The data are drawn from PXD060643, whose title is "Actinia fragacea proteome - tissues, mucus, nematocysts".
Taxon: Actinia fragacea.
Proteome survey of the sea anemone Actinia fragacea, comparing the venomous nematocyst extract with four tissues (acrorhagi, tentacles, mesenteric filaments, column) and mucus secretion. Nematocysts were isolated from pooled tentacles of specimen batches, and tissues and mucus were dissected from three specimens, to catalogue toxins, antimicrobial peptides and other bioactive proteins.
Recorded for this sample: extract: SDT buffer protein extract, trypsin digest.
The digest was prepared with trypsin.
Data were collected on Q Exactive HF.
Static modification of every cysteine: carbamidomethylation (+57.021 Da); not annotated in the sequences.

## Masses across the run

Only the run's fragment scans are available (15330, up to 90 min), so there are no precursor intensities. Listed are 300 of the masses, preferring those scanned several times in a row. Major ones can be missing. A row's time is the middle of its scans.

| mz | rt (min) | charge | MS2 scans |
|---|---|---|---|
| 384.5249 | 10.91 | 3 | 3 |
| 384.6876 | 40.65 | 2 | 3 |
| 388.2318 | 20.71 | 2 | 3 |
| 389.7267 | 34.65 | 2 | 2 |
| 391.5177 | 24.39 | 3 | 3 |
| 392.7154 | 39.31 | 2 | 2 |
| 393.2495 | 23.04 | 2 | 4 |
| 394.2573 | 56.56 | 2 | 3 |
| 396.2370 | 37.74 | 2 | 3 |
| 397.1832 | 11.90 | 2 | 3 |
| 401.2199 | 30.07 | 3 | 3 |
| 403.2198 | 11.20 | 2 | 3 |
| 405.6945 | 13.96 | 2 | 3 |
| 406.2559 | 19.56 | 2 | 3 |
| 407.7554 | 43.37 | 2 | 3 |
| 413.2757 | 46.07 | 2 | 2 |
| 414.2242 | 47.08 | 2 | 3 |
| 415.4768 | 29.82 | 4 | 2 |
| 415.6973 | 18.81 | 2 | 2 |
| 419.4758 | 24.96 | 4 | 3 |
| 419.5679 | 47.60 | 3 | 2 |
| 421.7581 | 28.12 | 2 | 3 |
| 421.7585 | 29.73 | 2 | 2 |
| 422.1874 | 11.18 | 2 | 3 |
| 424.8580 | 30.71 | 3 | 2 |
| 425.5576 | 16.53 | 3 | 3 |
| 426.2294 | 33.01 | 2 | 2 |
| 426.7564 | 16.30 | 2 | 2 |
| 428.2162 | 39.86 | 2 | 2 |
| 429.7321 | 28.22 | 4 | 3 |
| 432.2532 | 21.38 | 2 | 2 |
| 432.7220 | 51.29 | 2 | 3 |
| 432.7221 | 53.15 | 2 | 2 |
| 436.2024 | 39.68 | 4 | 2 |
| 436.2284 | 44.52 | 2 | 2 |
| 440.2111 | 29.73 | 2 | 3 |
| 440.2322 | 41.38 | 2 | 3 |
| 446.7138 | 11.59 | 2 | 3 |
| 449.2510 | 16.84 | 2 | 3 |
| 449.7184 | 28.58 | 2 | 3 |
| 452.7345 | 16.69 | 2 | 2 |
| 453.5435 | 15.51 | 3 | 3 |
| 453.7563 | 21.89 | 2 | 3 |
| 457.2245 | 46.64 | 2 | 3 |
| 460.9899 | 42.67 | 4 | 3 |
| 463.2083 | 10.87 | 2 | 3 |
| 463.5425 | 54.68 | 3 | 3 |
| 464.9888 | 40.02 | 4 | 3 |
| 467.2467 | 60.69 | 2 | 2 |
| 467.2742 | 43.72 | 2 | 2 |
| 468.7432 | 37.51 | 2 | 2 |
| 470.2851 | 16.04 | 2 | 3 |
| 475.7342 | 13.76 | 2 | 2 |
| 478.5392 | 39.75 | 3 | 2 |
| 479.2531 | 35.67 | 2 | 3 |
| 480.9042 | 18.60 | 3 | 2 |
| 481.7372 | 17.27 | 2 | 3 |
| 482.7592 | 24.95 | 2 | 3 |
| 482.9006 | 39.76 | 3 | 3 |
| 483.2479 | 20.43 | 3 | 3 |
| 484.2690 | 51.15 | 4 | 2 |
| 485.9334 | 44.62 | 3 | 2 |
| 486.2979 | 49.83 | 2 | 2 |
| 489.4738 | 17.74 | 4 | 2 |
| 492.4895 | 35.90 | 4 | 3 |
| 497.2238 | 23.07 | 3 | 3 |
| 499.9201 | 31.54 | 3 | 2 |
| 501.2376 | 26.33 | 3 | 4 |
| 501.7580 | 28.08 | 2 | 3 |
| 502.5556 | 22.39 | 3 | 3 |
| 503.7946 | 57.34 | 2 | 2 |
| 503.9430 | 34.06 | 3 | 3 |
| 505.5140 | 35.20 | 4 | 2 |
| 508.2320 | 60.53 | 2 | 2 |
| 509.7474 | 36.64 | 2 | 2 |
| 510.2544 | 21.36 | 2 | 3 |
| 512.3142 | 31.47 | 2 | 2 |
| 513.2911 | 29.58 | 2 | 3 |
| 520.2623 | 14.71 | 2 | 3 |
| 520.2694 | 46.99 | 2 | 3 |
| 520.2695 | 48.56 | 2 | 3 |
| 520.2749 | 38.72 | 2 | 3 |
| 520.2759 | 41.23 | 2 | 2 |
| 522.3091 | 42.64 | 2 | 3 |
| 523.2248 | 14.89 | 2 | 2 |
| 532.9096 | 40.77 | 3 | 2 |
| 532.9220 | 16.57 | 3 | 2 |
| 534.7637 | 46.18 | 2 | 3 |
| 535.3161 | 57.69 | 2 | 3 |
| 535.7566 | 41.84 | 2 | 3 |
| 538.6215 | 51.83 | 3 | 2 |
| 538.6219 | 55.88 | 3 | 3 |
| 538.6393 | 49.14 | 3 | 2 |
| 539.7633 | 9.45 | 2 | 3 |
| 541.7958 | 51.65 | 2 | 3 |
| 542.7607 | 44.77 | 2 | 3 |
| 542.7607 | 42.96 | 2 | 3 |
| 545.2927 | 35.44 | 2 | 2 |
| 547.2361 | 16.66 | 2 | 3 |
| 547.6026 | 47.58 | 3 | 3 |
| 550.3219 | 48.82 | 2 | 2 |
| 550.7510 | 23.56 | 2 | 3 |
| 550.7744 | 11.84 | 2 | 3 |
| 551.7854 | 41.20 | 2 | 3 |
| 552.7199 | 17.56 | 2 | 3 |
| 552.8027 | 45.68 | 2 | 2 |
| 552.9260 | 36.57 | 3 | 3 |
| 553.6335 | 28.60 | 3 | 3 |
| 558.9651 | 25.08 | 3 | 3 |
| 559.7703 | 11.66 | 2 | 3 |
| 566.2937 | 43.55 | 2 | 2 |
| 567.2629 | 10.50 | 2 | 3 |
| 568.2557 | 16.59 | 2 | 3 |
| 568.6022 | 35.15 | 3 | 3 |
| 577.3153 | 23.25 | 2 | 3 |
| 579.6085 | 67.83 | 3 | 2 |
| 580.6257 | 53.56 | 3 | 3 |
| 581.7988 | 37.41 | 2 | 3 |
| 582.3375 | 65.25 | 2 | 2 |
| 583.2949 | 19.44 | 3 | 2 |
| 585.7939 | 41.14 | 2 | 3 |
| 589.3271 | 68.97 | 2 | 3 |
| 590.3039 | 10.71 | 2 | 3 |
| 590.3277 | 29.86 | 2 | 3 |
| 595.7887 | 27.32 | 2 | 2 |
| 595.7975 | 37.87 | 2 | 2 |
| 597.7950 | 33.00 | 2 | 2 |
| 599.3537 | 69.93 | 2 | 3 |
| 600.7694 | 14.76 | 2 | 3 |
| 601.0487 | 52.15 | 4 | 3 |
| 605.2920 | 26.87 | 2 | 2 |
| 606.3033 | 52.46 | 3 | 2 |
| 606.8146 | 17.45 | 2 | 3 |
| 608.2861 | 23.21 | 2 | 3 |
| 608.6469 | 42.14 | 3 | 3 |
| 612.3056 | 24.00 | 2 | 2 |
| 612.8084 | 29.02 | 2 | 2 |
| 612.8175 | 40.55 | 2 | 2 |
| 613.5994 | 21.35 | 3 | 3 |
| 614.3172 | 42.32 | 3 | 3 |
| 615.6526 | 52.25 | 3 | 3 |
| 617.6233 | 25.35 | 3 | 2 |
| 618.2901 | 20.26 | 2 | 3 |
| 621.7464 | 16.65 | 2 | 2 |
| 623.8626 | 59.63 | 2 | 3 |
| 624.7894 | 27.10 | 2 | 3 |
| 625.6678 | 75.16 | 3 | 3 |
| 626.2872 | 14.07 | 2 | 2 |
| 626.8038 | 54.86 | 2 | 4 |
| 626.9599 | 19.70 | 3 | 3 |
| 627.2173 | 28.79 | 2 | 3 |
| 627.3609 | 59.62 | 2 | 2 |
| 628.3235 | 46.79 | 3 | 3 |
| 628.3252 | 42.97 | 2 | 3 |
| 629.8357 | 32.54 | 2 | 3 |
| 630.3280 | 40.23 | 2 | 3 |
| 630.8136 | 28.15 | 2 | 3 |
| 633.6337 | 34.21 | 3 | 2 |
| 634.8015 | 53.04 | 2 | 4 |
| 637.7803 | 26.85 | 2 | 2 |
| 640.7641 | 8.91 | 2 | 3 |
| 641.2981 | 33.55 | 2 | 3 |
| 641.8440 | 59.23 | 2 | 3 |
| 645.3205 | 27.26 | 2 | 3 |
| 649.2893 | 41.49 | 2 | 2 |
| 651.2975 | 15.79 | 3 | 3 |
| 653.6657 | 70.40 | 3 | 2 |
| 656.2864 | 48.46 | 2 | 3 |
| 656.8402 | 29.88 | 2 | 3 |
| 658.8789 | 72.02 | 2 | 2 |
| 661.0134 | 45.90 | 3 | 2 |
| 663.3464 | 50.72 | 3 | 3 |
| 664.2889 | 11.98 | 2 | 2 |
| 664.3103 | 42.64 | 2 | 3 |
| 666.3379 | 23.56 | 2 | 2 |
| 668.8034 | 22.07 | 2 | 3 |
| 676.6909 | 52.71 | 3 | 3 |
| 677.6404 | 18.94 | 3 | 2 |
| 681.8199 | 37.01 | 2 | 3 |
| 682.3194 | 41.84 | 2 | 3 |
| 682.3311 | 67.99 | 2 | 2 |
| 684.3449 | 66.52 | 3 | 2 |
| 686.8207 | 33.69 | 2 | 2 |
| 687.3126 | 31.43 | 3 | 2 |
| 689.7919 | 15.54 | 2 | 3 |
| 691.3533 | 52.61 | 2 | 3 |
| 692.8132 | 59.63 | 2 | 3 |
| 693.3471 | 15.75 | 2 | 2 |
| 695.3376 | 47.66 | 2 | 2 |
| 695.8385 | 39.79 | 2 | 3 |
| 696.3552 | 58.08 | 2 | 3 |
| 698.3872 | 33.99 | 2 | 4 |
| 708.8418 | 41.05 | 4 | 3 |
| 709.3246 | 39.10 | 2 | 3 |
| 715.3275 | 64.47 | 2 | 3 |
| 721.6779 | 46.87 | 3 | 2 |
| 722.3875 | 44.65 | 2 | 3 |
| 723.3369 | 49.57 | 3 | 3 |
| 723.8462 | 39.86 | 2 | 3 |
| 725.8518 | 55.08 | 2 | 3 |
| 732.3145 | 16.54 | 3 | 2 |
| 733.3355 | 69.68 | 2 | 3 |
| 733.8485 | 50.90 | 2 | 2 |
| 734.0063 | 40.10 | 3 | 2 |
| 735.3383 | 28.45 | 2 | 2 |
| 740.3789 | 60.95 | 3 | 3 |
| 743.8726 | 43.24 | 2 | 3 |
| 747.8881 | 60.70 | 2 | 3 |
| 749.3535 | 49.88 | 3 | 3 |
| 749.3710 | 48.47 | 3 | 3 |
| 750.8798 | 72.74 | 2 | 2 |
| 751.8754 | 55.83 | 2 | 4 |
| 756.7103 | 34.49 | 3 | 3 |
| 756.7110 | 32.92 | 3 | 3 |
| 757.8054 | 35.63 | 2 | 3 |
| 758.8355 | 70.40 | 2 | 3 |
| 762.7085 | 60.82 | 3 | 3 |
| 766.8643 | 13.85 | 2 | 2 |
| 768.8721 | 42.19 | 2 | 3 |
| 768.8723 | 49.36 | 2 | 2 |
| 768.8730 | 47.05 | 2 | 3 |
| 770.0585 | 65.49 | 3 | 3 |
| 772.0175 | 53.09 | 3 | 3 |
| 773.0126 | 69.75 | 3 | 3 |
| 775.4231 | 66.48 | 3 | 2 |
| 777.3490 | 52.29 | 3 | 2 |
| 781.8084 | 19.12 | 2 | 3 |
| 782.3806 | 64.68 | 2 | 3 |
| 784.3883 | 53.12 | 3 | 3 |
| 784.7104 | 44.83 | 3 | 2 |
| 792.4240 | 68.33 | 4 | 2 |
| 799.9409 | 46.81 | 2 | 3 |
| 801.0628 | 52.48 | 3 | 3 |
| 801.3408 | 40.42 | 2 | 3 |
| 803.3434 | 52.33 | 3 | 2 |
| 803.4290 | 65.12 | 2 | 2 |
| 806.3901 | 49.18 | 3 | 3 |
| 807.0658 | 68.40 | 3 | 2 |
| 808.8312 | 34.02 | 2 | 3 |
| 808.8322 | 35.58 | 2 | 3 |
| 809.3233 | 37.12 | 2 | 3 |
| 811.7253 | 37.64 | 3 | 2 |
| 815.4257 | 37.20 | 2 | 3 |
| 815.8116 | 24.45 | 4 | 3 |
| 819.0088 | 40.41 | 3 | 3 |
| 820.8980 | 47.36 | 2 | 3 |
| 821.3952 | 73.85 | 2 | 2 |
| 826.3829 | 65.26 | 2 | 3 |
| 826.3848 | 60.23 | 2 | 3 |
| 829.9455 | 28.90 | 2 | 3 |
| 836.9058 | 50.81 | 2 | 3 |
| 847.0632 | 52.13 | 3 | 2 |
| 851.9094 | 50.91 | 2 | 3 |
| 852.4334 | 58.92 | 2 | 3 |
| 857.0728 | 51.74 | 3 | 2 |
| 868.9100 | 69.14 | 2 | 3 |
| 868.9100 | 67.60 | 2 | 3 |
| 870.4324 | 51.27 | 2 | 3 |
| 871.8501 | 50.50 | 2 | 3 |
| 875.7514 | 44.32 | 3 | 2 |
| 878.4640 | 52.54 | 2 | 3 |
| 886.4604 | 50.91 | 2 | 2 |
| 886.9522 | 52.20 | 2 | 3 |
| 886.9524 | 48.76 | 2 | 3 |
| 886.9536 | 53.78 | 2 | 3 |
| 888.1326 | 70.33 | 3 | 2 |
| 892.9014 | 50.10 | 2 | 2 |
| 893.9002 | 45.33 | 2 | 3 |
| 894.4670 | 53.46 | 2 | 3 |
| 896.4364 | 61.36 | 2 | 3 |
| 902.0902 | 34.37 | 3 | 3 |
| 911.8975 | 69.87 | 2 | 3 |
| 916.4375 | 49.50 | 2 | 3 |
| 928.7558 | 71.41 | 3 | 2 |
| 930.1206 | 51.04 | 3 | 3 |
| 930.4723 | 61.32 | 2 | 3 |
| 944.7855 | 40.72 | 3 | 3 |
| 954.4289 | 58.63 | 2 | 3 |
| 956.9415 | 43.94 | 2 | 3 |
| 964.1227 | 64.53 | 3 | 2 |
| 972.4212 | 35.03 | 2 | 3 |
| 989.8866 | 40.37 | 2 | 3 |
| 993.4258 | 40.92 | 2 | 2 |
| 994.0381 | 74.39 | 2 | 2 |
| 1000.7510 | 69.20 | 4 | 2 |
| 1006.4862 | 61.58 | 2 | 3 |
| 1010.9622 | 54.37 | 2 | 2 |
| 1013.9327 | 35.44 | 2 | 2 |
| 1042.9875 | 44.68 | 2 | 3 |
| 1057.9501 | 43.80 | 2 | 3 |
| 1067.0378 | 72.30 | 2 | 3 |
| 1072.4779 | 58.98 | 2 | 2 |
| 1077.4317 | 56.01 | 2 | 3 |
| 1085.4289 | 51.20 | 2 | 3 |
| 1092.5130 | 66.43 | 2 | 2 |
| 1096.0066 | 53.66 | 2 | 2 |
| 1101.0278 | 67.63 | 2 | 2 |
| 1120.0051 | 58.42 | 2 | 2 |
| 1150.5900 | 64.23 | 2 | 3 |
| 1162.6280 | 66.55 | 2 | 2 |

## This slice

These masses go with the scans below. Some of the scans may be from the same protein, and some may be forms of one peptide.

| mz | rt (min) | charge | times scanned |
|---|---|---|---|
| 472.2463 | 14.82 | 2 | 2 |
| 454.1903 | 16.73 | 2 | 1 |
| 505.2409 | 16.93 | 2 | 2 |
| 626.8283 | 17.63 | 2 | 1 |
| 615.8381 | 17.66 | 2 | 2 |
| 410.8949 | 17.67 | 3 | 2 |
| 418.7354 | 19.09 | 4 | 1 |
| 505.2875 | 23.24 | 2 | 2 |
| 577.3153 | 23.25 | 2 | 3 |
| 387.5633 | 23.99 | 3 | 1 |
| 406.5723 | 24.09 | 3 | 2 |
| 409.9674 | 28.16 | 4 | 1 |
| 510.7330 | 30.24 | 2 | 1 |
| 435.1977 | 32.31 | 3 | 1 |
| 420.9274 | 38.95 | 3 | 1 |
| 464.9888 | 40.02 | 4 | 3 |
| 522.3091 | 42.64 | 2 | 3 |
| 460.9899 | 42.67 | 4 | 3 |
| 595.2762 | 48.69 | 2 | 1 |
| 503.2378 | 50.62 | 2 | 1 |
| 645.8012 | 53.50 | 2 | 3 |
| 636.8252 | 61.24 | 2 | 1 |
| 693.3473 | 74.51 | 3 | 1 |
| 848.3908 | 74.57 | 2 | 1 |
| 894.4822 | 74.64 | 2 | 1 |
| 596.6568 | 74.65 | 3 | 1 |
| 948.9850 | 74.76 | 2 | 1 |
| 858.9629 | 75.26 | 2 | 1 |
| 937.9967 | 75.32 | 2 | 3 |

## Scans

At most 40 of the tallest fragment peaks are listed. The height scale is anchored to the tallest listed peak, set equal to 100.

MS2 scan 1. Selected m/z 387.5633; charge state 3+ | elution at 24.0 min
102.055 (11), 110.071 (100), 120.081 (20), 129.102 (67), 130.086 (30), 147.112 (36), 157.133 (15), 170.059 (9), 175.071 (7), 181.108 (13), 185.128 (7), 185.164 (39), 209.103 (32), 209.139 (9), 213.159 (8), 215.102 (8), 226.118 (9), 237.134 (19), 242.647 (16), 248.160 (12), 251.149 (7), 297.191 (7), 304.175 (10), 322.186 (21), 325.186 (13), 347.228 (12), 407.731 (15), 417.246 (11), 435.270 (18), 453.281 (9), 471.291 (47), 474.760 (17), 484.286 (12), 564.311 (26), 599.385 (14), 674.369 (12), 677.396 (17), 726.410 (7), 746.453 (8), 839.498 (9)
Ranked matches:
* HAILEIHVTK (almost certain, 99%)
Protein: DELTA-actitoxin-Afr1a (B9W5G6, Actinia fragacea)
Fragment assignments:
y1 147.11
y2 248.16
y3 347.23
y4 484.29
y4++ 242.65
y6 726.41
y7 839.50
b2 209.10
b3 322.19
b4 435.27
b5 564.31
b6 677.40
b7++ 407.73
y1-H2O 129.10
y1-NH3 130.09
b3-H2O 304.18
a2 181.11
int(AI-CO) 157.13
int(AI) 185.13
int(HV-CO) 209.14
int(HV) 237.13
int(IH) 251.15
immonium E 102.06
immonium H 110.07

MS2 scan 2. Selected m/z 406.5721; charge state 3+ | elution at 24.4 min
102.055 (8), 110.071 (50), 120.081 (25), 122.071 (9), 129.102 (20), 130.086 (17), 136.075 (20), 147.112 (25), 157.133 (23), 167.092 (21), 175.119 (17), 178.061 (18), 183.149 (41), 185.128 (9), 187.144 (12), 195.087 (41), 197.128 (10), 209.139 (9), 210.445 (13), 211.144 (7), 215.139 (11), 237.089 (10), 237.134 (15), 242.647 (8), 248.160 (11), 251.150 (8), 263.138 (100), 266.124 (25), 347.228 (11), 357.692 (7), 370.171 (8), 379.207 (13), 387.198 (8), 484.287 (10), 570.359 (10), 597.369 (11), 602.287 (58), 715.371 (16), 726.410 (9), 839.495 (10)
Compared with scan 1, this peptide measures about 57.03 Da heavier. The peaks in common include that scan's y1, y2, y3, y4, y4++, y6 and y7. Shifted by that mass: scan 1's b2 to 266.12 (b3 here), b3 to 379.21 (b4 here).
Ranked matches:
* GHAILEIHVTK (almost certain, 99%)
Protein: DELTA-actitoxin-Afr1a (B9W5G6, Actinia fragacea)
Fragment assignments:
y1 147.11
y2 248.16
y3 347.23
y4 484.29
y4++ 242.65
y5 597.37
y6 726.41
y7 839.50
b2 195.09
b3 266.12
b4 379.21
y1-H2O 129.10
y1-NH3 130.09
a2 167.09
immonium E 102.06
immonium H 110.07

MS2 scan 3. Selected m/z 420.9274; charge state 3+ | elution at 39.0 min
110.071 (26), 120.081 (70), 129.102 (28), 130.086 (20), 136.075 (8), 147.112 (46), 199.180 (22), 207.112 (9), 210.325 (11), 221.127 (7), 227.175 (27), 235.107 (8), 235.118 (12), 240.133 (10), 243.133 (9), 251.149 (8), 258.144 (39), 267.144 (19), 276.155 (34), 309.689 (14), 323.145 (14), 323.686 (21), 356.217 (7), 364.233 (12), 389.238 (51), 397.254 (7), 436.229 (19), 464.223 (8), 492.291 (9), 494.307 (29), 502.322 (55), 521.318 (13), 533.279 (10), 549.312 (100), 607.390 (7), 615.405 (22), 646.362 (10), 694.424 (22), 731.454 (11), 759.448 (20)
Ranked matches:
* LLHGAGPLLLEK (almost certain, 99%)
Protein: Mucin-5AC-like (LOC116289460, A0A6P8H780, Actinia tenebrosa)
Fragment assignments:
y1 147.11
y2 276.16
y3 389.24
y4 502.32
y5 615.41
b2 227.18
b3 364.23
b5 492.29
b6 549.31
b7 646.36
b7++ 323.69
b8 759.45
y1-H2O 129.10
y1-NH3 130.09
y2-H2O 258.14
a2 199.18
a6 521.32
a8 731.45
int(LE) 243.13
int(LH) 251.15
int(HGAG) 323.15
int(LLE) 356.22
immonium H 110.07

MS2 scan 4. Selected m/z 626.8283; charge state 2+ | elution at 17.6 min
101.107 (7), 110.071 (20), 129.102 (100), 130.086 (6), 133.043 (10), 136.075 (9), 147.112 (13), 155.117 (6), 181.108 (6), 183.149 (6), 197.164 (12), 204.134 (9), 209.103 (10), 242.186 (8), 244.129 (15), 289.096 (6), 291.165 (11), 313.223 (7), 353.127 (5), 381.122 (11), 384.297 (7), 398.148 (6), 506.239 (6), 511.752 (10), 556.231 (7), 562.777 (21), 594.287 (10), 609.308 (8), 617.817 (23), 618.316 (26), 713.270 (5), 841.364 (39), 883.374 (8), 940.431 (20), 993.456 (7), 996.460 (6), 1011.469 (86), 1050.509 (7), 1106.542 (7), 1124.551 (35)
Ranked matches:
* KIAVGIDNESGK + a sodium ion in place of a proton (+21.982 Da) (site open) (highly likely, 90%)
Protein: DELTA-actitoxin-Afr1a (B9W5G6, Actinia fragacea)
Fragment assignments:
y1 147.11
y2 204.13
y3 291.17
y8 841.36
y9 940.43
y10 1011.47
y10++ 506.24
y11 1124.55
y11++ 562.78
b2 242.19
b3 313.22
b11 1106.54
y1-H2O 129.10
y1-NH3 130.09
y10-H2O 993.46
a1 101.11
precursor-H2O++ 617.82
precursor-NH3++ 618.32

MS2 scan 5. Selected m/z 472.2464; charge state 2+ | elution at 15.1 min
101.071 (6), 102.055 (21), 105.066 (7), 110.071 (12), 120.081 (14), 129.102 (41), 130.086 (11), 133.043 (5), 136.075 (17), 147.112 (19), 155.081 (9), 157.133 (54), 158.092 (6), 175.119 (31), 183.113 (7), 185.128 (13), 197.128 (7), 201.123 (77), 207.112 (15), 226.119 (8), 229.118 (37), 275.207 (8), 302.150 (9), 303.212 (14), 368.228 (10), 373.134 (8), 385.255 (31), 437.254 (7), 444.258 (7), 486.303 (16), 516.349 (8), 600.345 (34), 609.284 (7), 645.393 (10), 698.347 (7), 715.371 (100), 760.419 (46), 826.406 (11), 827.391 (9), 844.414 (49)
Ranked matches:
* VEAAEPTAR (less likely, 25%)
* EVAAEPTAR (less likely, 20%)
* anything else (about even, 55%)
These differ by one swap of neighbours.
Fragment assignments for the first candidate:
y1 175.12
y4 444.26
y7 715.37
y8 844.41
b2 229.12
y1-NH3 158.09
y8-H2O 826.41
y8-NH3 827.39
a2 201.12
immonium E 102.06

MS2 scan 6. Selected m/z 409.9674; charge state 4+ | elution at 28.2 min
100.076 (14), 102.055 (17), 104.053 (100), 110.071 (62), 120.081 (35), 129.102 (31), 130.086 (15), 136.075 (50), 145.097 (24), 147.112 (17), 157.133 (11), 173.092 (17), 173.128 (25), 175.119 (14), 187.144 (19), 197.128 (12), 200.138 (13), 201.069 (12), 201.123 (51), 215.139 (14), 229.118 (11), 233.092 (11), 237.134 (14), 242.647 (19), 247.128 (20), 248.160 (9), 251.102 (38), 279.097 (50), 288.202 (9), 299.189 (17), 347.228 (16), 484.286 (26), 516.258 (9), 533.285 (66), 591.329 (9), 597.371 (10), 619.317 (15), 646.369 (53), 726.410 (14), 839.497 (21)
Relative to scan 2, this peptide measures about 419.15 Da heavier. The peaks in common include that scan's y1, y2, y3, y4, y4++, y5, y6 and y7.
Ranked matches:
* MNSSGHAILEIHVTK (almost certain, 99%)
Protein: DELTA-actitoxin-Afr1a (B9W5G6, Actinia fragacea)
Fragment assignments:
y1 147.11
y2 248.16
y3 347.23
y4 484.29
y4++ 242.65
y5 597.37
y5++ 299.19
y6 726.41
y7 839.50
y1-H2O 129.10
y1-NH3 130.09
immonium E 102.06
immonium M 104.05
immonium H 110.07

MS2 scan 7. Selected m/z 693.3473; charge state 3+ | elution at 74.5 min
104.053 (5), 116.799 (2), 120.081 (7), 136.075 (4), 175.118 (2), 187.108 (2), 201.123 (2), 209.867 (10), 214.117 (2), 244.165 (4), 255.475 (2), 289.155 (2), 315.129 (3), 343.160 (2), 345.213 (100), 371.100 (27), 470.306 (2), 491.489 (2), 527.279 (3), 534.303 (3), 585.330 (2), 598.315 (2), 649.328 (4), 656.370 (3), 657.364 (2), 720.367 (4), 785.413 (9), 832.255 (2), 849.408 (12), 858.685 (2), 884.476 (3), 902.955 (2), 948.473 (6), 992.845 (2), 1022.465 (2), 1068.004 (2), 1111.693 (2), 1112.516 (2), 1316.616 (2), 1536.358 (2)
Ranked matches:
* VNEALASSLNMVEADVLM[Oxidation]R (almost certain, 99%)
Protein: Protein FAM151A-like (LOC116290934, A0A6P8HDZ8, Actinia tenebrosa)
Fragment assignments:
y1 175.12
y4 534.30
y5 649.33
y6 720.37
y7 849.41
y8 948.47
b2 214.12
b3 343.16
b5 527.28
b6 598.32
y4-CH4SO 470.31
y5-CH4SO 585.33
y6-CH4SO 656.37
y7-CH4SO 785.41
y8-CH4SO 884.48
immonium M 104.05

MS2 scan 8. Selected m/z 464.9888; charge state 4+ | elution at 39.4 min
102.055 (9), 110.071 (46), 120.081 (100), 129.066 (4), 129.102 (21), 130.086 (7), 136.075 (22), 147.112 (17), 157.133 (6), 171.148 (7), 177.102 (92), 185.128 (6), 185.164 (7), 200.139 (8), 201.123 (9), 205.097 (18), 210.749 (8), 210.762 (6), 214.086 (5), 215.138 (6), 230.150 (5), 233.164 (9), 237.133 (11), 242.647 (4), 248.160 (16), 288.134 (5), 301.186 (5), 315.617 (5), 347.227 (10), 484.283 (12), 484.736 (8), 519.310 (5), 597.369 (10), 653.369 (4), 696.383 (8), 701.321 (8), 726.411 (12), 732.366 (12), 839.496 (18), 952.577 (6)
Compared with scan 6, the neutral mass is about 220.09 Da heavier. Recurring here: that scan's y1, y2, y3, y4, y4++, y5, y6 and y7.
Ranked matches:
* GFM[Oxidation]NSSGHAILEIHVTK (almost certain, 99%)
Protein: DELTA-actitoxin-Afr1a (B9W5G6, Actinia fragacea)
Fragment assignments:
y1 147.11
y2 248.16
y3 347.23
y4 484.28
y4++ 242.65
y5 597.37
y6 726.41
y7 839.50
y8 952.58
y13++ 696.38
b2 205.10
y1-H2O 129.10
y1-NH3 130.09
y2-H2O 230.15
b3-CH4SO 288.13
a2 177.10
int(AI-CO) 157.13
int(AI) 185.13
int(VT) 201.12
int(HV) 237.13
immonium E 102.06
immonium H 110.07
immonium F 120.08

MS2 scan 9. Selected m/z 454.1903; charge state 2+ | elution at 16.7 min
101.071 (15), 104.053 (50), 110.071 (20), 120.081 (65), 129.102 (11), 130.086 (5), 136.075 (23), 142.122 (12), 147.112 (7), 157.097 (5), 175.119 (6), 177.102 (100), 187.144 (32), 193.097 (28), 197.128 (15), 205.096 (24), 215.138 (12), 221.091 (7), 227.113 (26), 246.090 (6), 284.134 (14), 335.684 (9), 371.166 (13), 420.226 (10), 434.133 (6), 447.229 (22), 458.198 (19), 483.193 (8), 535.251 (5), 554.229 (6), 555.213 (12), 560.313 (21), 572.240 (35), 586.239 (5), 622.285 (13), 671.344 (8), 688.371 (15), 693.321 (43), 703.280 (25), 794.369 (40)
Ranked matches:
* GFMNSSGHA (almost certain, 99%)
Protein: DELTA-actitoxin-Afr1a (B9W5G6, Actinia fragacea)
Fragment assignments:
y2 227.11
y3 284.13
y4 371.17
y5 458.20
y6 572.24
y7 703.28
b2 205.10
y6-H2O 554.23
y6-NH3 555.21
a2 177.10
int(MN) 246.09
immonium M 104.05
immonium H 110.07
immonium F 120.08

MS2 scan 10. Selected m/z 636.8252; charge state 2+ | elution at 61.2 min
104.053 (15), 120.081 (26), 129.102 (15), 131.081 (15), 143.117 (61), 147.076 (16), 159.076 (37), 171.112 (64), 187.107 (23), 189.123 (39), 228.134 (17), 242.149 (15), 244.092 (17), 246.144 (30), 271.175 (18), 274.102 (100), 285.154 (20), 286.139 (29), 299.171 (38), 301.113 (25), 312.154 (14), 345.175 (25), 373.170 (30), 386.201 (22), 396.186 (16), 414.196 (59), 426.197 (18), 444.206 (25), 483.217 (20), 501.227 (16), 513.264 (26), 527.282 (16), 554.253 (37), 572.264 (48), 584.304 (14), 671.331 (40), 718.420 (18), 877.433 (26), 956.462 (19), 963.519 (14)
Ranked matches:
* SADVAGAVIDGAGLG (almost certain, 99%)
Protein: DELTA-actitoxin-Afr1a (B9W5G6, Actinia fragacea)
Fragment assignments:
y2 189.12
y3 246.14
b2 159.08
b3 274.10
b4 373.17
b5 444.21
b6 501.23
b7 572.26
b8 671.33
b11 956.46
y2-H2O 171.11
y3-H2O 228.13
y4-H2O 299.17
y7-H2O 584.30
b5-H2O 426.20
b6-H2O 483.22
b7-H2O 554.25
a2 131.08
a4 345.18
int(AGL) 242.15
int(DGA) 244.09
int(ADV) 286.14
int(DGAG) 301.11

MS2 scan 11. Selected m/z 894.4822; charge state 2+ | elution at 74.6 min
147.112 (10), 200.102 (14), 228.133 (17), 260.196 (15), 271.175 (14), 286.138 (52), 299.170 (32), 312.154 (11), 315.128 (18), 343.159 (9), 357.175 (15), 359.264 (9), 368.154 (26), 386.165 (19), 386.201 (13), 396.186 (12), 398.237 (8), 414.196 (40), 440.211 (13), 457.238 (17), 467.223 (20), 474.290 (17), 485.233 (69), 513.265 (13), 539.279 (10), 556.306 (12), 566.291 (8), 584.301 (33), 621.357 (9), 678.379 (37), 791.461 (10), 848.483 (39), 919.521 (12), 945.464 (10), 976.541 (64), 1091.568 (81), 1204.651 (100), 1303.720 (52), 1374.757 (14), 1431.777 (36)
Ranked matches:
* ADVAGAVIDGAGLGFDVLK (almost certain, 99%)
Protein: DELTA-actitoxin-Afr1a (B9W5G6, Actinia fragacea)
Fragment assignments:
y1 147.11
y2 260.20
y3 359.26
y4 474.29
y5 621.36
y6 678.38
y7 791.46
y8 848.48
y9 919.52
y10 976.54
y11 1091.57
y12 1204.65
y13 1303.72
y14 1374.76
y15 1431.78
b3 286.14
b4 357.18
b5 414.20
b6 485.23
b7 584.30
b5-H2O 396.19
b6-H2O 467.22
b7-H2O 566.29
a5 386.20
a6 457.24
a7 556.31
int(AGA) 200.10
int(VAG) 228.13
int(VAGA) 299.17
int(DVAG) 343.16

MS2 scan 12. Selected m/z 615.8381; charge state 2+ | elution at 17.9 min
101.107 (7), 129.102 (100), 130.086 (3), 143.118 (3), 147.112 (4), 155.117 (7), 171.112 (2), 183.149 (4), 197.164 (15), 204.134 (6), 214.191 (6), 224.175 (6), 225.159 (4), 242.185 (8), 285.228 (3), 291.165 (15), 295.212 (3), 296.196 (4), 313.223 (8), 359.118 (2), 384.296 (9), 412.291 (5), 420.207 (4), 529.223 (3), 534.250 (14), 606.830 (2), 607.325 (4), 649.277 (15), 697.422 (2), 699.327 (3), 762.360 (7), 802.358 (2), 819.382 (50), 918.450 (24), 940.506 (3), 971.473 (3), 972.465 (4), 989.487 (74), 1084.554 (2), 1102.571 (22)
Against scan 4, this peptide measures about 21.98 Da lighter. The peaks in common include that scan's b2, b3, y1, y2 and y3. Shifted by that mass: scan 4's b11 to 1084.55, y8 to 819.38, y9 to 918.45, y10 to 989.49, y11 to 1102.57.
Ranked matches:
* KIAVGIDNESGK (almost certain, 99%)
Protein: DELTA-actitoxin-Afr1a (B9W5G6, Actinia fragacea)
Fragment assignments:
y1 147.11
y2 204.13
y3 291.17
y4 420.21
y5 534.25
y6 649.28
y7 762.36
y8 819.38
y9 918.45
y10 989.49
y11 1102.57
b2 242.19
b3 313.22
b4 412.29
b7 697.42
b9 940.51
b11 1084.55
y1-H2O 129.10
y1-NH3 130.09
y8-NH3 802.36
y10-H2O 971.47
y10-NH3 972.47
b2-H2O 224.18
b2-NH3 225.16
b3-H2O 295.21
b3-NH3 296.20
a1 101.11
a2 214.19
a3 285.23
a4 384.30
precursor-H2O++ 606.83
precursor-NH3++ 607.33
int(AV-CO) 143.12
int(AV) 171.11
int(DNE) 359.12

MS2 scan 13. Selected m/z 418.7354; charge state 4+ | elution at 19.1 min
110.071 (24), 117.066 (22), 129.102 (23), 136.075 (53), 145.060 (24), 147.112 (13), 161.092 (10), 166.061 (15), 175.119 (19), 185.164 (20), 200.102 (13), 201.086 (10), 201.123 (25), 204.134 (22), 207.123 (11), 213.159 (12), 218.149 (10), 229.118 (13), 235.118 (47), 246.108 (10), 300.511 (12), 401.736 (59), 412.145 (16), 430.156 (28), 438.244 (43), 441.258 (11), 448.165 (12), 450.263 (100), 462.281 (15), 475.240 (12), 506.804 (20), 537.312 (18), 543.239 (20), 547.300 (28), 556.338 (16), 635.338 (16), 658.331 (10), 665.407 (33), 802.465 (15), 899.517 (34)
Ranked matches:
* SGTSDIVLPHKVPHGK (almost certain, 99%)
Protein: a variant or close relative of DELTA-actitoxin-Afr1a (B9W5G6, Actinia fragacea)
Fragment assignments:
y1 147.11
y2 204.13
y4 438.24
y5 537.31
y6 665.41
y7 802.47
y7++ 401.74
y8 899.52
y8++ 450.26
y8+++ 300.51
y9++ 506.80
y10++ 556.34
b2 145.06
b3 246.11
b5 448.17
y1-H2O 129.10
b5-H2O 430.16
b6-H2O 543.24
a2 117.07
int(IV-CO) 185.16
int(DI-CO) 201.12
int(PH-CO) 207.12
int(IV) 213.16
int(DI) 229.12
int(PH) 235.12
int(PHKV) 462.28
immonium H 110.07

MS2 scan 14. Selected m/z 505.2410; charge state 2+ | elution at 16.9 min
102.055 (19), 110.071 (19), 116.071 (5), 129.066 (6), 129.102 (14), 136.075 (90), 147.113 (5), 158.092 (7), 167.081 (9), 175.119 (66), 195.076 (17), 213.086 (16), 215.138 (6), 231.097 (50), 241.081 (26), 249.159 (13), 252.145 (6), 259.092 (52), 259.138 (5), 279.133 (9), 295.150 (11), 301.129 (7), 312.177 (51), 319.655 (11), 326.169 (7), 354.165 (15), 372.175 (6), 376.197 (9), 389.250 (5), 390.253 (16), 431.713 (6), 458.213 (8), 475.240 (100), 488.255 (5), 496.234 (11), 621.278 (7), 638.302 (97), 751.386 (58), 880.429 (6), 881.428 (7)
Ranked matches:
* EELYYHR (almost certain, 99%)
Protein: DELTA-actitoxin-Afr1a (B9W5G6, Actinia fragacea)
Fragment assignments:
y1 175.12
y2 312.18
y3 475.24
y4 638.30
y4++ 319.66
y5 751.39
y5++ 376.20
y6 880.43
b2 259.09
b3 372.18
y1-NH3 158.09
y2-NH3 295.15
y3-NH3 458.21
y4-NH3 621.28
y6-H2O++ 431.71
b2-H2O 241.08
b3-H2O 354.17
a1 102.06
a2 231.10
precursor-H2O++ 496.23
int(YH) 301.13
immonium H 110.07
immonium Y 136.08
y6 isotope 881.43

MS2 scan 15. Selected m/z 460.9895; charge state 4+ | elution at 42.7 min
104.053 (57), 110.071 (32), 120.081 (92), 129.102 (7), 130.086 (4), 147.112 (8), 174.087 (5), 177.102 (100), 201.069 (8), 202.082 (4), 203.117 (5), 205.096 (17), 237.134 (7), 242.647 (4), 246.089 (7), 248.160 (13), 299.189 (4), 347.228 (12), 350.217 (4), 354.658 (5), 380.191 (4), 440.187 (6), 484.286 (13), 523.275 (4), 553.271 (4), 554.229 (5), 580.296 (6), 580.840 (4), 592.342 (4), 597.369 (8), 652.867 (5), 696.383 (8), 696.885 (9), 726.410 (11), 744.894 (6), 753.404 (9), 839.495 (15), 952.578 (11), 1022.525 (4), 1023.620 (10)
Against scan 8, the neutral mass is about 16.00 Da lighter. The peaks in common include that scan's y3, y4, y4++, y5, y6, y7, y8 and y13++.
Ranked matches:
* GFMNSSGHAILEIHVTK (almost certain, 99%)
Protein: DELTA-actitoxin-Afr1a (B9W5G6, Actinia fragacea)
Fragment assignments:
y1 147.11
y2 248.16
y3 347.23
y4 484.29
y4++ 242.65
y5 597.37
y5++ 299.19
y6 726.41
y7 839.50
y8 952.58
y9 1023.62
y10++ 580.84
y12++ 652.87
y13++ 696.38
y14++ 753.40
b2 205.10
y1-H2O 129.10
y1-NH3 130.09
y14-NH3++ 744.89
a2 177.10
int(NS-CO) 174.09
int(NS) 202.08
int(HV) 237.13
int(MN) 246.09
int(IHV) 350.22
int(EIH) 380.19
immonium M 104.05
immonium H 110.07
immonium F 120.08
y13++ isotope 696.89

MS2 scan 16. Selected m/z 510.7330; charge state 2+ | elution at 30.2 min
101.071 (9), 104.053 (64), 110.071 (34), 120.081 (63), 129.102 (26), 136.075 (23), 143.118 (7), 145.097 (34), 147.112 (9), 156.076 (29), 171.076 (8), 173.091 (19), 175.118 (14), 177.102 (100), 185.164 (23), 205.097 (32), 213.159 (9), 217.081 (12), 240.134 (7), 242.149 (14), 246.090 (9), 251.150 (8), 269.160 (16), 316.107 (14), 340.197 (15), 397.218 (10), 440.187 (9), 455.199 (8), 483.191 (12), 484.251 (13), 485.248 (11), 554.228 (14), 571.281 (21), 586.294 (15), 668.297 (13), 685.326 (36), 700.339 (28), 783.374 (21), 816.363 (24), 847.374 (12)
Relative to scan 9, this peptide measures about 113.09 Da heavier. Recurring here: scan 9's b2. Moved by the same mass: that scan's y2 to 340.20 (y3 here), y3 to 397.22 (y4 here), y4 to 484.25 (y5 here), y5 to 571.28 (y6 here), y6 to 685.33 (y7 here).
Ranked matches:
* GFMNSSGHAI (highly likely, 95%)
Protein: DELTA-actitoxin-Afr1a (B9W5G6, Actinia fragacea)
Fragment assignments:
y3 340.20
y4 397.22
y5 484.25
y6 571.28
y7 685.33
y8 816.36
b2 205.10
y7-NH3 668.30
a2 177.10
int(MN) 246.09
immonium M 104.05
immonium H 110.07
immonium F 120.08

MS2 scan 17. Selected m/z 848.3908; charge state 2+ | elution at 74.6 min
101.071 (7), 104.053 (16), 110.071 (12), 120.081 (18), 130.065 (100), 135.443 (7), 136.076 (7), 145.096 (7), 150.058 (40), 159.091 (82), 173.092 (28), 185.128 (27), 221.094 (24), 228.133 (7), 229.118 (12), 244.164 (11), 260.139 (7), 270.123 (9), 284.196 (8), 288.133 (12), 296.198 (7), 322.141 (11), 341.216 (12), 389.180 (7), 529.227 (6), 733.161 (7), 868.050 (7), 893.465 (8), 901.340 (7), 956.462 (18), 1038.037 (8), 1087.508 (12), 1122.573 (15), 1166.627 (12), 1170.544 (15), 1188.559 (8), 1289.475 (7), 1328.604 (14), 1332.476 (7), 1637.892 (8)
Ranked matches:
* IAVGIDNESGMTWTAM (almost certain, 99%)
Protein: a variant or close relative of DELTA-actitoxin-Afr1a (B9W5G6, Actinia fragacea)
Fragment assignments:
y1 150.06
y2 221.09
y3 322.14
b2 185.13
b3 284.20
b4 341.22
b10 956.46
b11 1087.51
b12 1188.56
b12-H2O 1170.54
int(TA-CO) 145.10
int(TA) 173.09
int(AVG) 228.13
int(ID) 229.12
int(TW-CO) 260.14
int(TW-H2O) 270.12
int(TW) 288.13
int(TWT) 389.18
immonium M 104.05
immonium W 159.09

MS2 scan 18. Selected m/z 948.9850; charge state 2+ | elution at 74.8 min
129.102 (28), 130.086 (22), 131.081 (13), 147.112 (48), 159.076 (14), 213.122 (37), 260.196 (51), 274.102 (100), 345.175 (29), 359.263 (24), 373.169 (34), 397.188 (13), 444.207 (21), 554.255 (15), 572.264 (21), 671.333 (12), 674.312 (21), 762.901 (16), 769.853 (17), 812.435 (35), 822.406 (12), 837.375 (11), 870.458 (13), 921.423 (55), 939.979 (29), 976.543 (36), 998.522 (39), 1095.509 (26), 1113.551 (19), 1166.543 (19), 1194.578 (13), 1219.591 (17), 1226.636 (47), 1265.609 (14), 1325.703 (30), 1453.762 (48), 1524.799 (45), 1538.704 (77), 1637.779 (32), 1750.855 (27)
Against scan 11, this peptide measures about 109.01 Da heavier. The peaks in common include scan 11's y1, y2, y3 and y10.
Ranked matches:
* SADVAGAVIDGAGLGFDVLK and a sodium ion in place of a proton (+21.982 Da), position not fixed by the fragments (highly likely, 90%)
Protein: DELTA-actitoxin-Afr1a (B9W5G6, Actinia fragacea)
Fragment assignments:
y1 147.11
y2 260.20
y3 359.26
y10 976.54
y11 1113.55
y12 1226.64
y13 1325.70
y15 1453.76
y16 1524.80
y16++ 762.90
y17++ 812.44
b2 159.08
b3 274.10
b4 373.17
b5 444.21
b7 572.26
b8 671.33
b10 921.42
b14 1219.59
b17 1538.70
b18 1637.78
b19 1750.86
y1-H2O 129.10
y1-NH3 130.09
b7-H2O 554.26
a2 131.08
a4 345.18
precursor-H2O++ 939.98

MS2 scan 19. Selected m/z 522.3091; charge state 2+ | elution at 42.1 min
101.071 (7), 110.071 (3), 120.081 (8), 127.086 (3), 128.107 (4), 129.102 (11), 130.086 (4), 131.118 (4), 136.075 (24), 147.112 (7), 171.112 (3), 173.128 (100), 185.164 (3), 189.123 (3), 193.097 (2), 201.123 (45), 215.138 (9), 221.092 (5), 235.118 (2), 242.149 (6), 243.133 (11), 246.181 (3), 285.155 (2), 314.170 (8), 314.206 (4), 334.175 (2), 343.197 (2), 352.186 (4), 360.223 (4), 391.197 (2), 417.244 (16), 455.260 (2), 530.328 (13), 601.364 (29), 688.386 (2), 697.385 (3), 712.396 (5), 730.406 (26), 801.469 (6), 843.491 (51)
Ranked matches:
* TVLEALGNVK (almost certain, 99%)
Protein: DELTA-actitoxin-Afr1a (B9W5G6, Actinia fragacea)
Fragment assignments:
y1 147.11
y2 246.18
y3 360.22
y4 417.24
y5 530.33
y6 601.36
y7 730.41
y8 843.49
b2 201.12
b3 314.21
y1-H2O 129.10
y1-NH3 130.09
y3-NH3 343.20
y7-H2O 712.40
a2 173.13
int(LG) 171.11
int(LE-CO) 215.14
int(ALG) 242.15
int(LE) 243.13
int(LGN) 285.16
int(LEA) 314.17

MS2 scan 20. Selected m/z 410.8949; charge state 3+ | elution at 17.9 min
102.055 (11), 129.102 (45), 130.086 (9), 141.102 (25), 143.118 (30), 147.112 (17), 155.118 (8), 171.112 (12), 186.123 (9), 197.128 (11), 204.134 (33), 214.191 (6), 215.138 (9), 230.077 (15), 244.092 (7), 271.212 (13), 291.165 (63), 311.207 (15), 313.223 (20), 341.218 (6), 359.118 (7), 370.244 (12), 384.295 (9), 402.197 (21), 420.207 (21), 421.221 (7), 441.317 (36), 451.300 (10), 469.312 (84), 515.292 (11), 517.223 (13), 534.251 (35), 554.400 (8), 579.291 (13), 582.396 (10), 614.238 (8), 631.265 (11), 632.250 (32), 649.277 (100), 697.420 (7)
The same neutral mass as scan 12, in a different charge state and at about the same time. Recurring here: scan 12's b3, b7, y1, y2, y3, y4, y5 and y6.
Ranked matches:
* KIAVGIDNESGK (almost certain, 98%)
Protein: DELTA-actitoxin-Afr1a (B9W5G6, Actinia fragacea)
Fragment assignments:
y1 147.11
y2 204.13
y3 291.17
y4 420.21
y5 534.25
y6 649.28
b3 313.22
b5 469.31
b6 582.40
b7 697.42
y1-H2O 129.10
y1-NH3 130.09
y2-H2O 186.12
y4-H2O 402.20
y5-NH3 517.22
y6-H2O 631.27
y6-NH3 632.25
b5-H2O 451.30
a2 214.19
a5 441.32
a6 554.40
int(AV-CO) 143.12
int(AV) 171.11
int(DN) 230.08
int(NE) 244.09
int(IAVG) 341.22
int(DNE) 359.12
immonium E 102.06

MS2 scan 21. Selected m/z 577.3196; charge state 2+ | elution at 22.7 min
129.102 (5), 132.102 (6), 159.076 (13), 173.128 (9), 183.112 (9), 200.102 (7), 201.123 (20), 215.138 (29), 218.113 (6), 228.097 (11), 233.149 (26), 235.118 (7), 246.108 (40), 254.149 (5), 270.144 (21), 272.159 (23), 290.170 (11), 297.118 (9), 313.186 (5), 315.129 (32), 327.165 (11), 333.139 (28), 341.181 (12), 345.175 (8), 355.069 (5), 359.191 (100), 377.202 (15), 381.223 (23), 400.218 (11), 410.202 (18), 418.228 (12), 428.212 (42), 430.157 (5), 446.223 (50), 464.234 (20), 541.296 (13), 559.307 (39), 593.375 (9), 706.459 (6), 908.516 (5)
Ranked matches:
* SGTSDIVLPHK (highly likely, 90%)
Protein: DELTA-actitoxin-Afr1a (B9W5G6, Actinia fragacea)
Fragment assignments:
y3 381.22
y5 593.38
y6 706.46
y8 908.52
b3 246.11
b4 333.14
y1-H2O 129.10
b3-H2O 228.10
b4-H2O 315.13
b5-H2O 430.16
a3 218.11

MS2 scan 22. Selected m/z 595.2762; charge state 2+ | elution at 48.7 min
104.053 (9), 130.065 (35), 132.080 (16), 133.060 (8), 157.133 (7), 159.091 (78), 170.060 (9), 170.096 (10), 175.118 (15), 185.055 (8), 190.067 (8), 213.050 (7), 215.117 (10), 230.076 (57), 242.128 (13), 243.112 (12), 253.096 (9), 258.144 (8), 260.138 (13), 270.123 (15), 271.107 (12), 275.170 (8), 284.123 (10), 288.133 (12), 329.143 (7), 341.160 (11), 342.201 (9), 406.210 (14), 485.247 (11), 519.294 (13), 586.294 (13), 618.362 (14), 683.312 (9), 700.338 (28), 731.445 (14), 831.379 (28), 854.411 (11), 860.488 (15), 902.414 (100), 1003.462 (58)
Ranked matches:
* WTAMNTYFR (almost certain, 99%)
Protein: DELTA-actitoxin-Afr1a (B9W5G6, Actinia fragacea)
Fragment assignments:
y1 175.12
y3 485.25
y4 586.29
y5 700.34
y6 831.38
y7 902.41
y8 1003.46
b2 288.13
y5-NH3 683.31
b2-H2O 270.12
b3-H2O 341.16
a2 260.14
immonium M 104.05
immonium W 159.09

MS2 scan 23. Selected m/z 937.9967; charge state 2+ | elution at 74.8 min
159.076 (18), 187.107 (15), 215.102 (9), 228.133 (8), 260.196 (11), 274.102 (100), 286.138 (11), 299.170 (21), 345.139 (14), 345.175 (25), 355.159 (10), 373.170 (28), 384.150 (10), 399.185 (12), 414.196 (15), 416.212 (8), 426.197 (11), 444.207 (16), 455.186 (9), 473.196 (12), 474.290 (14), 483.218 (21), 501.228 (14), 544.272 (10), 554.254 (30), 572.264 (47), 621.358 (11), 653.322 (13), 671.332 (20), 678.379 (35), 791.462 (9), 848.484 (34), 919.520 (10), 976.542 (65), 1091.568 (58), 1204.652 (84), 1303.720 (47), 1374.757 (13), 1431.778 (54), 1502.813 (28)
Against scan 18, the neutral mass is about 21.98 Da lighter. The peaks in common include scan 18's b2, b3, b4, b5, b7, b8, y2 and y10. Shifted by that mass: scan 18's y11 to 1091.57, y12 to 1204.65, y13 to 1303.72, y15 to 1431.78, y16 to 1502.81.
Ranked matches:
* SADVAGAVIDGAGLGFDVLK (almost certain, 99%)
Protein: DELTA-actitoxin-Afr1a (B9W5G6, Actinia fragacea)
Fragment assignments:
y2 260.20
y4 474.29
y5 621.36
y6 678.38
y7 791.46
y8 848.48
y9 919.52
y10 976.54
y11 1091.57
y12 1204.65
y13 1303.72
y14 1374.76
y15 1431.78
y16 1502.81
b2 159.08
b3 274.10
b4 373.17
b5 444.21
b6 501.23
b7 572.26
b8 671.33
b4-H2O 355.16
b5-H2O 426.20
b6-H2O 483.22
b7-H2O 554.25
b8-H2O 653.32
a4 345.18
a5 416.21
a7 544.27
int(DV-CO) 187.11
int(DV) 215.10
int(VAG) 228.13
int(ADV) 286.14
int(VAGA) 299.17

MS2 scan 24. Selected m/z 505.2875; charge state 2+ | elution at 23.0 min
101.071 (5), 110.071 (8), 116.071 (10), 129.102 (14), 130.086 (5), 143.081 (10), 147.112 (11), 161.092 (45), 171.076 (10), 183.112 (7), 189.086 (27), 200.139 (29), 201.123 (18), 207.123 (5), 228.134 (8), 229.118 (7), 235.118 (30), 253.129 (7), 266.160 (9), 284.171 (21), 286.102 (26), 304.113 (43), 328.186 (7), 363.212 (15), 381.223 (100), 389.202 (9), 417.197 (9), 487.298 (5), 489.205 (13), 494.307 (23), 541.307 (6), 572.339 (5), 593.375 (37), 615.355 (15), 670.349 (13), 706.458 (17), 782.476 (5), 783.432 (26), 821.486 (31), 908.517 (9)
Against scan 21, this peptide measures about 144.06 Da lighter. Recurring here: that scan's y3, y5, y6 and y8.
Ranked matches:
* TSDIVLPHK (almost certain, 99%)
Protein: DELTA-actitoxin-Afr1a (B9W5G6, Actinia fragacea)
Fragment assignments:
y1 147.11
y2 284.17
y3 381.22
y4 494.31
y5 593.38
y6 706.46
y7 821.49
y8 908.52
b2 189.09
b3 304.11
b4 417.20
y1-H2O 129.10
y1-NH3 130.09
y2-H2O 266.16
y3-H2O 363.21
b2-H2O 171.08
b3-H2O 286.10
a2 161.09
a4 389.20
int(DI-CO) 201.12
int(PH-CO) 207.12
int(DI) 229.12
int(PH) 235.12
int(DIV) 328.19
immonium H 110.07

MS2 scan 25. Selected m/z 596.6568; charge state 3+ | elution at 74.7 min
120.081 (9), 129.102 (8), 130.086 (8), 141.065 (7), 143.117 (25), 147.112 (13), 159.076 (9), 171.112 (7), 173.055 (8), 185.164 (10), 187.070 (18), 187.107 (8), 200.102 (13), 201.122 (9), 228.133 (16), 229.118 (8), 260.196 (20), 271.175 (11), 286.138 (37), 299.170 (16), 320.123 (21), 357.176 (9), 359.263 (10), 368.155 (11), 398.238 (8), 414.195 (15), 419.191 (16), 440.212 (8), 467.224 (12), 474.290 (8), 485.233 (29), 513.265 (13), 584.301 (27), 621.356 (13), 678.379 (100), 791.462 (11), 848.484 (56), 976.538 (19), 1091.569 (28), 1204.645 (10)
The same neutral mass as scan 11, at another charge and at about the same time. Shared peaks include that scan's y4, y5, y6, y7, y8, y10, y11 and y12.
Ranked matches:
* ADVAGAVIDGAGLGFDVLK (almost certain, 99%)
Protein: DELTA-actitoxin-Afr1a (B9W5G6, Actinia fragacea)
Fragment assignments:
y1 147.11
y2 260.20
y3 359.26
y4 474.29
y5 621.36
y6 678.38
y7 791.46
y8 848.48
y10 976.54
y11 1091.57
y12 1204.65
b2 187.07
b3 286.14
b4 357.18
b5 414.20
b6 485.23
b7 584.30
y1-H2O 129.10
y1-NH3 130.09
b6-H2O 467.22
a2 159.08
int(VA-CO) 143.12
int(VA) 171.11
int(DG) 173.06
int(AGA) 200.10
int(ID-CO) 201.12
int(VAG) 228.13
int(ID) 229.12
int(VAGA) 299.17
int(GFD) 320.12
int(GFDV) 419.19
immonium F 120.08

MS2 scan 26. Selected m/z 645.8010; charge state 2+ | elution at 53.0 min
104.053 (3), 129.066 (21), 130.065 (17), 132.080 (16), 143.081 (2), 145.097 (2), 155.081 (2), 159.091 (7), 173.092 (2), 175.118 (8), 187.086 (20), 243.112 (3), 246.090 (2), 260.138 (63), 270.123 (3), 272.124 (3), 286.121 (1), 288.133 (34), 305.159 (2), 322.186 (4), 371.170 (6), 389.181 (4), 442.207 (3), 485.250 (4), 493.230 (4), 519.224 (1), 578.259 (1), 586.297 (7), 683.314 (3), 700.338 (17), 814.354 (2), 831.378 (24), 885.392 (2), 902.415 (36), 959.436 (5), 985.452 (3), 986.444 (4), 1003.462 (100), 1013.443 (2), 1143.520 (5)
Relative to scan 22, this peptide measures about 101.05 Da heavier. Shared peaks include that scan's y1, y3, y4, y5, y6, y7 and y8. Shifted by that mass: scan 22's b2 to 389.18 (b3 here).
Ranked matches:
* TWTAMNTYFR (almost certain, 99%)
Protein: DELTA-actitoxin-Afr1a (B9W5G6, Actinia fragacea)
Fragment assignments:
y1 175.12
y2 322.19
y3 485.25
y4 586.30
y5 700.34
y6 831.38
y7 902.42
y8 1003.46
b2 288.13
b3 389.18
y2-NH3 305.16
y5-NH3 683.31
y6-NH3 814.35
y7-NH3 885.39
y8-H2O 985.45
y8-NH3 986.44
y8-H2O++ 493.23
b2-H2O 270.12
b3-H2O 371.17
b4-H2O 442.21
a2 260.14
int(TA-CO) 145.10
int(TA-H2O) 155.08
int(TA) 173.09
int(MN) 246.09
immonium M 104.05
immonium W 159.09

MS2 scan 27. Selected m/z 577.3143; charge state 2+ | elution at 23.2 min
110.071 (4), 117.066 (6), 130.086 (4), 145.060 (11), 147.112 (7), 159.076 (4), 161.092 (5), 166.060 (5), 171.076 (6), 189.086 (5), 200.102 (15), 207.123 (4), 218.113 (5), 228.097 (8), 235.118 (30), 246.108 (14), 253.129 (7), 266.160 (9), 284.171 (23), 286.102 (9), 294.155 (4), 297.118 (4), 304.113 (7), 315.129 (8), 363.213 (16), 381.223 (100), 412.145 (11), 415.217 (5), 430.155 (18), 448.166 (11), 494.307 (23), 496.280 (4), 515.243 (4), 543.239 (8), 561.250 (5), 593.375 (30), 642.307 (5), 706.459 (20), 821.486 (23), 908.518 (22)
The same precursor as scan 21. The peaks in common include scan 21's b3, y3, y5, y6 and y8.
Ranked matches:
* SGTSDIVLPHK (almost certain, 99%)
Protein: DELTA-actitoxin-Afr1a (B9W5G6, Actinia fragacea)
Fragment assignments:
y1 147.11
y2 284.17
y3 381.22
y4 494.31
y5 593.38
y6 706.46
y7 821.49
y8 908.52
b2 145.06
b3 246.11
b5 448.17
b6 561.25
y1-NH3 130.09
y2-H2O 266.16
y3-H2O 363.21
y9-H2O++ 496.28
b3-H2O 228.10
b4-H2O 315.13
b5-H2O 430.16
b6-H2O 543.24
b7-H2O 642.31
a2 117.07
a3 218.11
int(GT) 159.08
int(TS-CO) 161.09
int(TS-H2O) 171.08
int(TS) 189.09
int(PH-CO) 207.12
int(PH) 235.12
int(TSD-H2O) 286.10
int(TSD) 304.11
int(SDIV) 415.22
immonium H 110.07

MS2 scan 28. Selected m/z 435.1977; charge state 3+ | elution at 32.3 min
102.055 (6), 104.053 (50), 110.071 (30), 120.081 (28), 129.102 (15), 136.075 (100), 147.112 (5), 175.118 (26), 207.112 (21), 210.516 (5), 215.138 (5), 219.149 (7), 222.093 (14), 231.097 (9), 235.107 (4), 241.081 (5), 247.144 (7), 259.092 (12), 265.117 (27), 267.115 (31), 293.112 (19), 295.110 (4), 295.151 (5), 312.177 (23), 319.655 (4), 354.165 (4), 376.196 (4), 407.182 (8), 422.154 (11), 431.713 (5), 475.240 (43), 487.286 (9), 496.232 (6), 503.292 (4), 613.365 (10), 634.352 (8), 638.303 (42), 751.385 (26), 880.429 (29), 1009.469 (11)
Compared with scan 14, this peptide measures about 294.10 Da heavier. Shared peaks include scan 14's y1, y2, y3, y4, y4++, y5, y5++ and y6.
Ranked matches:
* MYEELYYHR (almost certain, 99%)
Protein: DELTA-actitoxin-Afr1a (B9W5G6, Actinia fragacea)
Fragment assignments:
y1 175.12
y2 312.18
y3 475.24
y4 638.30
y4++ 319.66
y5 751.39
y5++ 376.20
y6 880.43
y7 1009.47
b2 295.11
y2-NH3 295.15
y6-H2O++ 431.71
y7-H2O++ 496.23
a2 267.12
int(EE-CO) 231.10
int(EE-H2O) 241.08
int(EE) 259.09
int(YE-CO) 265.12
int(YE) 293.11
int(YEE) 422.15
immonium E 102.06
immonium M 104.05
immonium H 110.07
immonium Y 136.08

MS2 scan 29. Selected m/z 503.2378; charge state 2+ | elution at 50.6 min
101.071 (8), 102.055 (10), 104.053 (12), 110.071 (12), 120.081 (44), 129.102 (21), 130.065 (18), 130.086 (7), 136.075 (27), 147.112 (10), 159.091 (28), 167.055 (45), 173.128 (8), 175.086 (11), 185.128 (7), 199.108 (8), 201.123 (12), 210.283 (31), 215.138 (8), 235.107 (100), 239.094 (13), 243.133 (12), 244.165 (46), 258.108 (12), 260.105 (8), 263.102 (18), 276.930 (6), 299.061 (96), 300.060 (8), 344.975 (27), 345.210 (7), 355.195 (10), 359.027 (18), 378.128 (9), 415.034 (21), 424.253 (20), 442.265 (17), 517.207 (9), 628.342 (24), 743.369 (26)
Ranked matches:
* DFDWPTPK (almost certain, 99%)
Protein: Mucin-5AC-like (LOC116289460, A0A6P8H780, Actinia tenebrosa)
Fragment assignments:
y1 147.11
y2 244.17
y3 345.21
y4 442.27
y5 628.34
y6 743.37
b2 263.10
b3 378.13
y1-H2O 129.10
y1-NH3 130.09
y4-H2O 424.25
a2 235.11
int(PT) 199.11
immonium F 120.08
immonium W 159.09

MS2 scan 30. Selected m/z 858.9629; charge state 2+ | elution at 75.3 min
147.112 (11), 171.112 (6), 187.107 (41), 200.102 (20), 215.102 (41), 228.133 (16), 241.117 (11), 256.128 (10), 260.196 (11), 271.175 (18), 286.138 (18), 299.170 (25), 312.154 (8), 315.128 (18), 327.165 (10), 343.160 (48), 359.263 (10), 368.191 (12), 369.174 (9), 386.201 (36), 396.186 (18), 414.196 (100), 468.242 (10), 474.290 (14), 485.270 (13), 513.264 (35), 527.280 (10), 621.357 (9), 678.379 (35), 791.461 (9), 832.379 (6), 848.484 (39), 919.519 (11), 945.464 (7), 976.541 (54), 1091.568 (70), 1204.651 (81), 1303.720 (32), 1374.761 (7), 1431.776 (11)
Compared with scan 25, the neutral mass is about 71.04 Da lighter. Recurring here: scan 25's y4, y5, y6, y7, y8, y10, y11 and y12. Shifted by that mass: that scan's b3 to 215.10 (b2 here), b4 to 286.14 (b3 here), b5 to 343.16 (b4 here), b6 to 414.20 (b5 here), b7 to 513.26 (b6 here).
Ranked matches:
* DVAGAVIDGAGLGFDVLK (almost certain, 99%)
Protein: DELTA-actitoxin-Afr1a (B9W5G6, Actinia fragacea)
Fragment assignments:
y1 147.11
y2 260.20
y3 359.26
y4 474.29
y5 621.36
y6 678.38
y7 791.46
y8 848.48
y9 919.52
y10 976.54
y11 1091.57
y12 1204.65
y13 1303.72
y14 1374.76
y15 1431.78
b2 215.10
b3 286.14
b4 343.16
b5 414.20
b6 513.26
b5-H2O 396.19
a2 187.11
a5 386.20
a6 485.27
int(VA) 171.11
int(AGA) 200.10
int(VAG) 228.13
int(VAGA) 299.17

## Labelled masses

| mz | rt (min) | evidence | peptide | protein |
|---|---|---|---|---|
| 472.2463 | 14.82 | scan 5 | VEAAEPTAR (only a guess) | - |
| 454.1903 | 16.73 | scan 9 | GFMNSSGHA | DELTA-actitoxin-Afr1a (B9W5G6) |
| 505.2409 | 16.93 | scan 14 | EELYYHR | DELTA-actitoxin-Afr1a (B9W5G6) |
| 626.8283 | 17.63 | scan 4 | KIAVGIDNESGK and a sodium ion in place of a proton (+21.982 Da), position not fixed by the fragments | DELTA-actitoxin-Afr1a (B9W5G6) |
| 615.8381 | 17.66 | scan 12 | KIAVGIDNESGK | DELTA-actitoxin-Afr1a (B9W5G6) |
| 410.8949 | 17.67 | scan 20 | KIAVGIDNESGK | DELTA-actitoxin-Afr1a (B9W5G6) |
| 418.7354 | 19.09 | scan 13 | SGTSDIVLPHKVPHGK | a variant or close relative of DELTA-actitoxin-Afr1a (B9W5G6) |
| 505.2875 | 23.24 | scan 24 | TSDIVLPHK | DELTA-actitoxin-Afr1a (B9W5G6) |
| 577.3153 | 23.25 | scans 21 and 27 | SGTSDIVLPHK | DELTA-actitoxin-Afr1a (B9W5G6) |
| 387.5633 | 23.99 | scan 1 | HAILEIHVTK | DELTA-actitoxin-Afr1a (B9W5G6) |
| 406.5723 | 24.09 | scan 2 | GHAILEIHVTK | DELTA-actitoxin-Afr1a (B9W5G6) |
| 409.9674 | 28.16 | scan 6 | MNSSGHAILEIHVTK | DELTA-actitoxin-Afr1a (B9W5G6) |
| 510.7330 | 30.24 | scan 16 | GFMNSSGHAI | DELTA-actitoxin-Afr1a (B9W5G6) |
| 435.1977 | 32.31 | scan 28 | MYEELYYHR | DELTA-actitoxin-Afr1a (B9W5G6) |
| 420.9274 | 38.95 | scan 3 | LLHGAGPLLLEK | Mucin-5AC-like (A0A6P8H780) |
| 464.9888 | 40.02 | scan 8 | GFM[Oxidation]NSSGHAILEIHVTK | DELTA-actitoxin-Afr1a (B9W5G6) |
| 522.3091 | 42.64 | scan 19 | TVLEALGNVK | DELTA-actitoxin-Afr1a (B9W5G6) |
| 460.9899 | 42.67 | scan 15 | GFMNSSGHAILEIHVTK | DELTA-actitoxin-Afr1a (B9W5G6) |
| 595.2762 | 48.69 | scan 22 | WTAMNTYFR | DELTA-actitoxin-Afr1a (B9W5G6) |
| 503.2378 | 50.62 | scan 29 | DFDWPTPK | Mucin-5AC-like (A0A6P8H780) |
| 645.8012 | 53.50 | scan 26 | TWTAMNTYFR | DELTA-actitoxin-Afr1a (B9W5G6) |
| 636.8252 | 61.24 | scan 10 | SADVAGAVIDGAGLG | DELTA-actitoxin-Afr1a (B9W5G6) |
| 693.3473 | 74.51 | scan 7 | VNEALASSLNMVEADVLM[Oxidation]R | Protein FAM151A-like (A0A6P8HDZ8) |
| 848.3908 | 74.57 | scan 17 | IAVGIDNESGMTWTAM | a variant or close relative of DELTA-actitoxin-Afr1a (B9W5G6) |
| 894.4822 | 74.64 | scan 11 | ADVAGAVIDGAGLGFDVLK | DELTA-actitoxin-Afr1a (B9W5G6) |
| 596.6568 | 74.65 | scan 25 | ADVAGAVIDGAGLGFDVLK | DELTA-actitoxin-Afr1a (B9W5G6) |
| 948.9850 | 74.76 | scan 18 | SADVAGAVIDGAGLGFDVLK plus a sodium ion in place of a proton (+21.982 Da), site not determined | DELTA-actitoxin-Afr1a (B9W5G6) |
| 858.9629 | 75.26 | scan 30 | DVAGAVIDGAGLGFDVLK | DELTA-actitoxin-Afr1a (B9W5G6) |
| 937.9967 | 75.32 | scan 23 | SADVAGAVIDGAGLGFDVLK | DELTA-actitoxin-Afr1a (B9W5G6) |

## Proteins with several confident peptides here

- Scans 1, 2, 4, 6, 8, 9, 10, 11, 12, 13, 14, 15, 16, 17, 18, 19, 20, 21, 22, 23, 24, 25, 26, 27, 28 and 30: 20 peptides of DELTA-actitoxin-Afr1a (B9W5G6, Actinia fragacea) or of its close relatives.
- Scans 3 and 29: 2 peptides of Mucin-5AC-like (LOC116289460, A0A6P8H780, Actinia tenebrosa). These scans cover residues 651-662 and 719-726 of its 1165 residues.